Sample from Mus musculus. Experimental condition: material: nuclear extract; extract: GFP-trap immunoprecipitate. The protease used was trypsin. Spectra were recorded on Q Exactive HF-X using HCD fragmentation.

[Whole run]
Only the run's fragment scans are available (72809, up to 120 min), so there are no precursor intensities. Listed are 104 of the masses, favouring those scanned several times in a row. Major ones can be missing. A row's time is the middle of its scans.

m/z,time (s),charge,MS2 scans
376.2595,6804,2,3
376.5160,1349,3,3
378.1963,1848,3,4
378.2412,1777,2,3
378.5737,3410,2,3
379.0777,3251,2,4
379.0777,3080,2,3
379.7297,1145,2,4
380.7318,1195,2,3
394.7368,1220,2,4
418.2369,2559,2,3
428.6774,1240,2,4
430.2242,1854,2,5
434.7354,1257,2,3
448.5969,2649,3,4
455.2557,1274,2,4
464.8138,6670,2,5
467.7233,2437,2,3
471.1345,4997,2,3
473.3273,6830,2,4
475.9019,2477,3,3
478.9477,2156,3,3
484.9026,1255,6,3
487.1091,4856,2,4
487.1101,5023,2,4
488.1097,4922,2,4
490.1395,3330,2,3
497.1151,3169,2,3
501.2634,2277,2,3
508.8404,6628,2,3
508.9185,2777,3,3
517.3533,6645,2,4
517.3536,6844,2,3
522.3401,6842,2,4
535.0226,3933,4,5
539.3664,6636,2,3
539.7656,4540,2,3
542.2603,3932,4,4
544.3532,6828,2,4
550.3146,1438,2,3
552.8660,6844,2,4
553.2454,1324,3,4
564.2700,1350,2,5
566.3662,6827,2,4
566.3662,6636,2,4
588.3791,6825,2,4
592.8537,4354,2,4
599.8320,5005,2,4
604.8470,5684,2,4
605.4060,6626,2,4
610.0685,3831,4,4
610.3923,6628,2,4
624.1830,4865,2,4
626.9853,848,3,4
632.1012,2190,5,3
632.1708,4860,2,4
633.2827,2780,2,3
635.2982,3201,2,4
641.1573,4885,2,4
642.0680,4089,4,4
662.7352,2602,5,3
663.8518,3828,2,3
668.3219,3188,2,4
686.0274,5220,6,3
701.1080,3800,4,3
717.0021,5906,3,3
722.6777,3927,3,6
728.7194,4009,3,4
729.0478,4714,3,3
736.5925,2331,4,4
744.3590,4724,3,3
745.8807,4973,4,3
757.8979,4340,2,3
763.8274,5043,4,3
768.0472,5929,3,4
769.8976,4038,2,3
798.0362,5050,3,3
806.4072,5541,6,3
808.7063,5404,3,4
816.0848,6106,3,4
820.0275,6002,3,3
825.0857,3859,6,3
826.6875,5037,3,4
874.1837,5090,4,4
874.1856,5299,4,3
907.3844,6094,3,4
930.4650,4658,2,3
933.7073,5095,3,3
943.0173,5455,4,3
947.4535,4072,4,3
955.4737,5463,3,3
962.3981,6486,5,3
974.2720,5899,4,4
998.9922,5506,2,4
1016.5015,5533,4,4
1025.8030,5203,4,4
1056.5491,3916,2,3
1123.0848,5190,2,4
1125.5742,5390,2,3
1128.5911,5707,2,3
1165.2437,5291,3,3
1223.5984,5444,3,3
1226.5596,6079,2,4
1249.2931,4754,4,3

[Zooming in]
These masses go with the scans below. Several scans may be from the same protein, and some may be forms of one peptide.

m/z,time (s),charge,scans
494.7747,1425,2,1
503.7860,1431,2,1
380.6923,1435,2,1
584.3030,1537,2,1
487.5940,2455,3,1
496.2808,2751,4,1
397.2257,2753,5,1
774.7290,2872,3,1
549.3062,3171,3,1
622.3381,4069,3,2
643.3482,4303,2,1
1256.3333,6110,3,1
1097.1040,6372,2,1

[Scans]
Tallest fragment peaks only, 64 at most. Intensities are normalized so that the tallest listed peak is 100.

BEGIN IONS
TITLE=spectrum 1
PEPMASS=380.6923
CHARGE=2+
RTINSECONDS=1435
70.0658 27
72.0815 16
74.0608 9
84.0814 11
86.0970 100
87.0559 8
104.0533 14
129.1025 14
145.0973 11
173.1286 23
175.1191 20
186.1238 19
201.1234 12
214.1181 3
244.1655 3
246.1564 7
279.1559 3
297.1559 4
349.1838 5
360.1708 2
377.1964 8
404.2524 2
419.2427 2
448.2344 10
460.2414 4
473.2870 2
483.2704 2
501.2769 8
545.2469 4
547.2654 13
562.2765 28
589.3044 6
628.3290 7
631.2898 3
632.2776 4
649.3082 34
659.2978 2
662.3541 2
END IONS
Assigned peaks: 175.1191 [y1]; 460.2414 [y4]; 547.2654 [y5]; 214.1181 [b2]; 628.3290 [y6-H2O]; 87.0559 [a1]; 186.1238 [a2]; 70.0658 [imm P]; 72.0815 [imm V]; 104.0533 [imm M]
Peptide candidates:
* NVSGPMR, 80%
From: Trinucleotide repeat-containing gene 6C protein (Tnrc6c, Q3UHC0), if the peptide is right

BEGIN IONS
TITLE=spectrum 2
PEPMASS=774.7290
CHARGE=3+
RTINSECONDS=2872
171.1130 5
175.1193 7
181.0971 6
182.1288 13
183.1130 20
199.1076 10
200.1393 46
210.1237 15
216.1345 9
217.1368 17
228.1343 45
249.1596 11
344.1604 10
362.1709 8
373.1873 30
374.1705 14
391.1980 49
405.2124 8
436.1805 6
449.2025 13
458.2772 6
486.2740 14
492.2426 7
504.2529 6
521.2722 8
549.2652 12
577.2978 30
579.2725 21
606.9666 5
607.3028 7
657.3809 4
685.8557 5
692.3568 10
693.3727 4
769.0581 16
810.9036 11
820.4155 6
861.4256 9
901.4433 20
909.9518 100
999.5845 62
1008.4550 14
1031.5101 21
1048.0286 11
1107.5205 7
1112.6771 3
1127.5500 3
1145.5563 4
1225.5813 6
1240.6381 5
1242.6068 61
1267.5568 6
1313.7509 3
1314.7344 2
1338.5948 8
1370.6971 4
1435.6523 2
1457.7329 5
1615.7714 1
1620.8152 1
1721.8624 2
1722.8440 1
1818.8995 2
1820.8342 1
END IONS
Assigned peaks: 405.2124 [y4]; 492.2426 [y5]; 579.2725 [y6]; 692.3568 [y7]; 820.4155 [y8]; 1031.5101 [y10]; 1145.5563 [y11]; 1242.6068 [y12]; 1370.6971 [y13]; 685.8557 [y13²⁺]; 1457.7329 [y14]; 810.9036 [y15²⁺]; 861.4256 [y16²⁺]; 1818.8995 [y17]; 909.9518 [y17²⁺]; 1048.0286 [y19²⁺]; 228.1343 [b2]; 391.1980 [b3]; 1127.5500 [y11-H2O]; 1225.5813 [y12-NH3]; 901.4433 [y17-NH3²⁺]; 210.1237 [b2-H2O]; 373.1873 [b3-H2O]; 374.1705 [b3-NH3]; 486.2740 [b4-H2O]; 200.1393 [a2]; 769.0581 [precursor-NH3³⁺]; 171.1130 [int PT-CO]; 181.0971 [int PT-H2O]; 199.1076 [int PT]; 216.1345 [int SK]; 344.1604 [int PTY-H2O]; 362.1709 [int PTY]; 449.2025 [int PTYS]; 577.2978 [int PTYSK]
Peptide candidates:
* QVYIPTYSKPNPNQISSSNGK, 99%
From: a variant or close relative of Metastasis-associated protein MTA3 (Mta3, Q924K8)

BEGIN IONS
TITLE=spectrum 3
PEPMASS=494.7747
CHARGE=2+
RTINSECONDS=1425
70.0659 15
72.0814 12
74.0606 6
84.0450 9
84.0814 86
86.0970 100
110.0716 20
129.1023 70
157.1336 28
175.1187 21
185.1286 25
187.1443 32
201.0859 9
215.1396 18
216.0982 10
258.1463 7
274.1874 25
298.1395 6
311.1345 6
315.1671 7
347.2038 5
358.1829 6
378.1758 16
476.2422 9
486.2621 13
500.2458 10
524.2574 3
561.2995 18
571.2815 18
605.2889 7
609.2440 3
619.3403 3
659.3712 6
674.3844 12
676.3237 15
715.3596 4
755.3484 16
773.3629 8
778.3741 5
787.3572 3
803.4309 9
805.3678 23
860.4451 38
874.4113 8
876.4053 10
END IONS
Assigned peaks: 175.1187 [y1]; 274.1874 [y2]; 561.2995 [y5]; 674.3844 [y6]; 803.4309 [y7]; 860.4451 [y8]; 315.1671 [b3]; 715.3596 [b7]; 358.1829 [b7²⁺]; 298.1395 [b3-NH3]; 486.2621 [precursor-NH3²⁺]; 72.0814 [imm V]; 74.0606 [imm T]; 84.0450 [imm E-H2O]; 84.0814 [imm K-NH3]; 86.0970 [imm L/I]
Peptide candidates:
* KGEITGEVR, 85%
* KGELTGEVR, 15%
From: Filamin-A (Flna, Q8BTM8) (or a close relative)

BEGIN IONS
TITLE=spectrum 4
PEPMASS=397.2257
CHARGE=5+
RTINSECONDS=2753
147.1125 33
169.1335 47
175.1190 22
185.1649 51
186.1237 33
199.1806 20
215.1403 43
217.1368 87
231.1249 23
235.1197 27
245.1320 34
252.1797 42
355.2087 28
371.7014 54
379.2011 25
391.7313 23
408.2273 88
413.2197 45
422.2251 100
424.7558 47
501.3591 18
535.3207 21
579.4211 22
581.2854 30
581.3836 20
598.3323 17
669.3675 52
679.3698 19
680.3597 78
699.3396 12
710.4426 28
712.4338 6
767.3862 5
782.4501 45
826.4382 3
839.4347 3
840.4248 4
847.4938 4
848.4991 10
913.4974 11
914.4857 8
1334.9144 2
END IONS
Assigned peaks: 147.1125 [y1]; 355.2087 [y3]; 598.3323 [y5]; 669.3675 [y6]; 782.4501 [y7]; 391.7313 [y7²⁺]; 913.4974 [y8]; 371.7014 [b6²⁺]; 422.2251 [b7²⁺]; 826.4382 [y15-H2O²⁺]; 413.2197 [b7-H2O²⁺]
Peptide candidates:
* RRDISNTLIMLADKHAK, 99%
From: Metastasis-associated protein MTA3 (Mta3, Q924K8)

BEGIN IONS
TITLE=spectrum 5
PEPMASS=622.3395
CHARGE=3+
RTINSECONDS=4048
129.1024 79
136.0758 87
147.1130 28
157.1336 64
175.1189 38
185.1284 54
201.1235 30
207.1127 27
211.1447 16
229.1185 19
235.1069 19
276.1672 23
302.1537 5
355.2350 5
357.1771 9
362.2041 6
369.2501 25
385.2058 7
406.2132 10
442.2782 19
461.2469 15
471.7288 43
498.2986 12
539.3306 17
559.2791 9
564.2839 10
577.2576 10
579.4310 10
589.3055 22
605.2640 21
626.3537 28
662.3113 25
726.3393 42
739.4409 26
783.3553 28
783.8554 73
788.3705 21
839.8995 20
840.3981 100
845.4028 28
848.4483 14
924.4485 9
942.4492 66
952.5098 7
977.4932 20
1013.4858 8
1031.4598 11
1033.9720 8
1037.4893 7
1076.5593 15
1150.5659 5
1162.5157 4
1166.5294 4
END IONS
Assigned peaks: 147.1130 [y1]; 788.3705 [y8]; 845.4028 [y9]; 942.4492 [y10]; 471.7288 [y10²⁺]; 1013.4858 [y11]; 626.3537 [b6]; 739.4409 [b7]; 129.1024 [y1-H2O]; 924.4485 [y10-H2O]
Peptide candidates:
* LQAEALLLAPGSGPPSSEK, 90%
From: ATP-dependent DNA helicase DDX11 (Ddx11, Q6AXC6)

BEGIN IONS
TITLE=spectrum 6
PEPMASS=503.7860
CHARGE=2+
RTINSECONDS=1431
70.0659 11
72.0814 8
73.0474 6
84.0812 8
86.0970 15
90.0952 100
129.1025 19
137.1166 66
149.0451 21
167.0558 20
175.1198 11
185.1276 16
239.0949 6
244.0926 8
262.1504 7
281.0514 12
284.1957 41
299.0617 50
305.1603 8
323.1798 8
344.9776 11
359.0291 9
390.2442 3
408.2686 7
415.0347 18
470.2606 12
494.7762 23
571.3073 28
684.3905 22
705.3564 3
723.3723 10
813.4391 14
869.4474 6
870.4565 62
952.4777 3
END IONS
Assigned peaks: 185.1276 [y1]; 284.1957 [y2]; 470.2606 [y4]; 571.3073 [y5]; 684.3905 [y6]; 813.4391 [y7]; 870.4565 [y8]; 323.1798 [b3]; 723.3723 [b7]; 494.7762 [precursor-H2O²⁺]; 72.0814 [imm V]; 86.0970 [imm L/I]
Peptide candidates:
* K(+8.01)GEITGEVR(+10.01), 80%
* K(+8.01)GELTGEVR(+10.01), 20%
From: Filamin-A (Flna, Q8BTM8) (or a close relative)

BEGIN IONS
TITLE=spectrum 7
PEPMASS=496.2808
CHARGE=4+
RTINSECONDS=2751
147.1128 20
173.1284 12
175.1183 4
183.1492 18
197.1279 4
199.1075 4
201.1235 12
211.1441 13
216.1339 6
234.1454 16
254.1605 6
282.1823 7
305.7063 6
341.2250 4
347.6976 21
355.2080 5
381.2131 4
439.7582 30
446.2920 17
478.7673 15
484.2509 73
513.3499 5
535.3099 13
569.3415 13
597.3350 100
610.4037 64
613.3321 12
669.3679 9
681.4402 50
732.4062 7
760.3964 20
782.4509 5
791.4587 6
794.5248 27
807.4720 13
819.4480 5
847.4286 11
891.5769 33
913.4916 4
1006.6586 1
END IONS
Same neutral mass as scan 4, at another charge and at about the same time. Recurring here: scan 4's y1, y3, y6, y7 and y8.
Assigned peaks: 147.1128 [y1]; 355.2080 [y3]; 669.3679 [y6]; 782.4509 [y7]; 913.4916 [y8]; 478.7673 [b8²⁺]; 535.3099 [b9²⁺]; 201.1235 [y2-NH3]
Peptide candidates:
* RRDISNTLIMLADKHAK, 90%
From: Metastasis-associated protein MTA3 (Mta3, Q924K8)
Further peaks fit a co-eluting peptide: RTPELPLAPRPLK (3+, m/z 496.64): 484.2509 [b4]; 513.3499 [y4]; 597.3350 [b5]; 610.4037 [y5]; 681.4402 [y6]; 794.5248 [y7]; 807.4720 [b7]; 891.5769 [y8]

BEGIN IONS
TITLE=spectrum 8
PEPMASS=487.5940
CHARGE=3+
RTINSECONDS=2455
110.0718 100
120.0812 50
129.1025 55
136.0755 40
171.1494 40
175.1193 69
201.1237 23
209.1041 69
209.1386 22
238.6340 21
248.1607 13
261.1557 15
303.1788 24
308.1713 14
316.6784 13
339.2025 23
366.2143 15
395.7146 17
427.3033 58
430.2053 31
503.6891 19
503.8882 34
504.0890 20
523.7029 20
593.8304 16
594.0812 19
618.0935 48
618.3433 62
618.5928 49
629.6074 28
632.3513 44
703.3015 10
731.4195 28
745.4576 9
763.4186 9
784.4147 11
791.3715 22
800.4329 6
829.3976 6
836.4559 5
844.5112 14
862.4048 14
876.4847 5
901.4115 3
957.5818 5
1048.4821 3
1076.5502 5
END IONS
Assigned peaks: 339.2025 [y3]; 238.6340 [y4²⁺]; 632.3513 [y6]; 316.6784 [y6²⁺]; 731.4195 [y7]; 366.2143 [y7²⁺]; 844.5112 [y8]; 957.5818 [y9]; 110.0718 [imm H]
Peptide candidates:
* AGNNM(+15.99)LLVGVHGPR(+10.01), 85%
From: Filamin-A (Flna, Q8BTM8)

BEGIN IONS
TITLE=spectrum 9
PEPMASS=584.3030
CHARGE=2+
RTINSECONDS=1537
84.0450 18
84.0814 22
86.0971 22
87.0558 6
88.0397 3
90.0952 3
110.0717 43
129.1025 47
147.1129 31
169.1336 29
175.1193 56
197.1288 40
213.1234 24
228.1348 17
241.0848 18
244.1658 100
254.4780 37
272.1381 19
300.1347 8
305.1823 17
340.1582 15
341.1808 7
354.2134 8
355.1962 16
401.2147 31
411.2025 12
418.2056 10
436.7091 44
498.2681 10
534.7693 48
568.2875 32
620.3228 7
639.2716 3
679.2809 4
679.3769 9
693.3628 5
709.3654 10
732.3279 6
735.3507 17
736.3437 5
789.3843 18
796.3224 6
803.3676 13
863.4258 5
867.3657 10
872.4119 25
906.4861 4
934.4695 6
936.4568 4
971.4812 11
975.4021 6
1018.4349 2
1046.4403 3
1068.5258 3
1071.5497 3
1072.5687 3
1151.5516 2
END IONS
Assigned peaks: 147.1129 [y1]; 305.1823 [y3]; 620.3228 [y6]; 735.3507 [y7]; 872.4119 [y8]; 436.7091 [y8²⁺]; 971.4812 [y9]; 1068.5258 [y10]; 534.7693 [y10²⁺]; 197.1288 [b2]; 863.4258 [b8]; 934.4695 [b9]; 129.1025 [y1-H2O]; 169.1336 [a2]; 84.0814 [imm K-NH3]; 88.0397 [imm D]; 110.0717 [imm H]
Peptide candidates:
* VPVHDVTDASK, 99%
From: Filamin-A (Flna, Q8BTM8)

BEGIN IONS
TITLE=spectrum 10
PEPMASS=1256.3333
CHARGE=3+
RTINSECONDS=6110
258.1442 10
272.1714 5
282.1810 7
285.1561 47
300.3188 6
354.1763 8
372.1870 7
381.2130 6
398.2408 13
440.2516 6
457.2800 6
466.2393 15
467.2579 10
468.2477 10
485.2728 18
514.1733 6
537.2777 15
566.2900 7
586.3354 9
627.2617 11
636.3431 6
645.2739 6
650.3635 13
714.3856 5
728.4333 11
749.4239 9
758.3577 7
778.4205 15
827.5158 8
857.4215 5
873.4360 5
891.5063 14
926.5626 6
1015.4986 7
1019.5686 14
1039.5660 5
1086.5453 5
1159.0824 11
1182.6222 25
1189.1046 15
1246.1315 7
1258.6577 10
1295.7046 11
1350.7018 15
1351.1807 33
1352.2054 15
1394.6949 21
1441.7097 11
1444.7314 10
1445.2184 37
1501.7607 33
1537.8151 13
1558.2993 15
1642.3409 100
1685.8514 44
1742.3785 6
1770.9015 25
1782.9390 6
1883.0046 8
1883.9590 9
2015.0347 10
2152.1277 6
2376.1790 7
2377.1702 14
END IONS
Assigned peaks: 466.2393 [y3]; 537.2777 [y4]; 650.3635 [y5]; 778.4205 [y6]; 891.5063 [y7]; 1019.5686 [y8]; 1182.6222 [y9]; 1295.7046 [y10]; 1537.8151 [y12]; 1883.0046 [y15]; 2376.1790 [y19]; 1350.7018 [y22²⁺]; 1444.7314 [y24²⁺]; 285.1561 [b3]; 398.2408 [b4]; 485.2728 [b5]; 381.2130 [b4-NH3]; 467.2579 [b5-H2O]; 468.2477 [b5-NH3]; 636.3431 [b7-NH3]; 749.4239 [b8-NH3]; 457.2800 [a5]; 258.1442 [int GLS]; 282.1810 [int PAL]; 2377.1702 [y19 M+1]
Peptide candidates:
* NIGLSPALLTSPINPQHMTMLNQLYQLQLAYQR, 99%
From: Trinucleotide repeat-containing gene 6C protein (Tnrc6c, Q3UHC0)

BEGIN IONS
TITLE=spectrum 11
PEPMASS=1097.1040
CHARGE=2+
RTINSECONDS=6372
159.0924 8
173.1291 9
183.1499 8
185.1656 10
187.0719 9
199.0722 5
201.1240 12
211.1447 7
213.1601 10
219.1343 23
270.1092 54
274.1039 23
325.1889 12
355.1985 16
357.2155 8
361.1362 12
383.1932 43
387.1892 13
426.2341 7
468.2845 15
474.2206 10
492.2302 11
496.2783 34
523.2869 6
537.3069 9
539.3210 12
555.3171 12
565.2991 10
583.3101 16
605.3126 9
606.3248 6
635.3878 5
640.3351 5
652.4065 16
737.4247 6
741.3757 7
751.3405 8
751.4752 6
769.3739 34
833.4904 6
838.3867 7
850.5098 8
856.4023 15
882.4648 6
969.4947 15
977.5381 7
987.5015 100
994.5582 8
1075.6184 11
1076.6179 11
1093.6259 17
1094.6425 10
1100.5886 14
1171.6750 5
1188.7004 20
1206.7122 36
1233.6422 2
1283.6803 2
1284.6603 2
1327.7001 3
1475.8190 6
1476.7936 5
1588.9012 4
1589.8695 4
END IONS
Assigned peaks: 219.1343 [y2]; 492.2302 [y5]; 605.3126 [y6]; 987.5015 [y10]; 1100.5886 [y11]; 213.1601 [b2]; 357.2155 [b4]; 555.3171 [b6]; 1093.6259 [b11]; 1206.7122 [b12]; 1475.8190 [b15]; 1588.9012 [b16]; 201.1240 [y2-H2O]; 387.1892 [y4-H2O]; 474.2206 [y5-H2O]; 969.4947 [y10-H2O]; 537.3069 [b6-H2O]; 1075.6184 [b11-H2O]; 1188.7004 [b12-H2O]; 185.1656 [a2]; 183.1499 [int PL-CO]; 187.0719 [int GE]; 211.1447 [int PL]; 270.1092 [int PGD]; 274.1039 [int SGE]; 325.1889 [int PLN]; 355.1985 [int IGSP]; 361.1362 [int SGES]; 383.1932 [int SPTP]; 426.2341 [int TPLN]; 496.2783 [int PGDLL]; 523.2869 [int PTPLN]; 539.3210 [int PLNTL]; 583.3101 [int PGDLLS]; 652.4065 [int PLNTLL]; 1076.6179 [b11-H2O M+1]
Peptide candidates:
* VIGSPTPLNTLLPGDLLSGESI, 90%
From: Trinucleotide repeat-containing gene 6C protein (Tnrc6c, Q3UHC0)

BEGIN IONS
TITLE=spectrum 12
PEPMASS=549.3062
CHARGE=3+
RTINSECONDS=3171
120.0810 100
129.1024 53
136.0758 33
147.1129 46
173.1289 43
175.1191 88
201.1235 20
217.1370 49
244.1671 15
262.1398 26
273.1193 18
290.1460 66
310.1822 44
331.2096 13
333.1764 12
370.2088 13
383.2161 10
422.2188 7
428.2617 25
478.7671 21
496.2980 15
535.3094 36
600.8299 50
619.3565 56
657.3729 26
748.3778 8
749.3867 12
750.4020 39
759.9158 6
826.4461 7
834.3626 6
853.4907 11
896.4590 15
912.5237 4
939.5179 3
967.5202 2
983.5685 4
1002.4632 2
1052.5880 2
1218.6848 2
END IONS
Against scan 4, this peptide measures about 336.20 Da lighter. Recurring here: scan 4's y1. Shifted by that mass: scan 4's y5 to 262.1398 (y2 here), y6 to 333.1764 (y3 here).
Assigned peaks: 147.1129 [y1]; 262.1398 [y2]; 333.1764 [y3]; 1218.6848 [y11]; 478.7671 [b8²⁺]; 535.3094 [b9²⁺]; 600.8299 [b10²⁺]; 657.3729 [b11²⁺]; 750.4020 [b13²⁺]; 129.1024 [y1-H2O]; 1052.5880 [b9-NH3]
Peptide candidates:
* RRDISNTLIMLADK, 99%
From: Metastasis-associated protein MTA3 (Mta3, Q924K8)

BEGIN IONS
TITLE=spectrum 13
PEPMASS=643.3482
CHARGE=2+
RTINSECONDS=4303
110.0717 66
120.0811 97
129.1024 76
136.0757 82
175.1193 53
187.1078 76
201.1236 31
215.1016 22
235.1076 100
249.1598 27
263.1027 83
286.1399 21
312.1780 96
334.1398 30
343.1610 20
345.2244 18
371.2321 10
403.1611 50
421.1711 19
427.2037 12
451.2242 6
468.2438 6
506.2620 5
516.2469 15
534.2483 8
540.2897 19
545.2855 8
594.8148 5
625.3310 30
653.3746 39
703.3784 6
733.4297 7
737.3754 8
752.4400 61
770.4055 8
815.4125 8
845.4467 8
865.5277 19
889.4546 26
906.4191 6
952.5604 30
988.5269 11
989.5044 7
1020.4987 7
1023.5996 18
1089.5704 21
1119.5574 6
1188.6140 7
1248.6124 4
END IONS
Assigned peaks: 175.1193 [y1]; 312.1780 [y2]; 427.2037 [y3]; 540.2897 [y4]; 653.3746 [y5]; 752.4400 [y6]; 865.5277 [y7]; 952.5604 [y8]; 1023.5996 [y9]; 263.1027 [b2]; 334.1398 [b3]; 421.1711 [b4]; 534.2483 [b5]; 403.1611 [b4-H2O]; 516.2469 [b5-H2O]; 235.1076 [a2]; 506.2620 [a5]; 201.1236 [int SI]; 371.2321 [int ASIV]; 110.0717 [imm H]; 120.0811 [imm F]
Peptide candidates:
* DFASIVLLDHR, 99%
From: ATP-dependent DNA helicase DDX11 (Ddx11, Q6AXC6)

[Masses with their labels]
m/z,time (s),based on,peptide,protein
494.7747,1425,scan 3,KGEITGEVR,Flna (or a close relative)
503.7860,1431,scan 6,K(+8.01)GEITGEVR(+10.01) (I or L uncertain),Flna (or a close relative)
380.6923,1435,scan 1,NVSGPMR (uncertain),"Tnrc6c, if the peptide is right"
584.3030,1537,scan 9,VPVHDVTDASK,Flna
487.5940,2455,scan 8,AGNNM(+15.99)LLVGVHGPR(+10.01),Flna
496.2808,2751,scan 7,RRDISNTLIMLADKHAK,Mta3
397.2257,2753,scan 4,RRDISNTLIMLADKHAK,Mta3
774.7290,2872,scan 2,QVYIPTYSKPNPNQISSSNGK,a variant or close relative of Mta3
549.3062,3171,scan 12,RRDISNTLIMLADK,Mta3
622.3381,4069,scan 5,LQAEALLLAPGSGPPSSEK,Ddx11
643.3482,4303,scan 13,DFASIVLLDHR,Ddx11
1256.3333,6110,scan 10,NIGLSPALLTSPINPQHMTMLNQLYQLQLAYQR,Tnrc6c
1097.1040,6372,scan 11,VIGSPTPLNTLLPGDLLSGESI,Tnrc6c

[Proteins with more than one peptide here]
- Scans 2, 4, 7 and 12: 3 peptides of Metastasis-associated protein MTA3 (Mta3, Q924K8) or of its close relatives.
- Scans 3, 6, 8 and 9: 3 peptides of Filamin-A (Flna, Q8BTM8). These scans cover residues 1440-1450, 1801-1809 and 2585-2598 of its 2647 residues. 1 of the peptides could also come from a close relative.
- Scans 5 and 13: 2 peptides of ATP-dependent DNA helicase DDX11 (Ddx11, Q6AXC6). These scans cover residues 70-88 and 852-862 of its 906 residues.
- Scans 10 and 11: 2 peptides of Trinucleotide repeat-containing gene 6C protein (Tnrc6c, Q3UHC0). These scans cover residues 1131-1163 and 1669-1690 of its 1690 residues. Scan 1 may belong here too.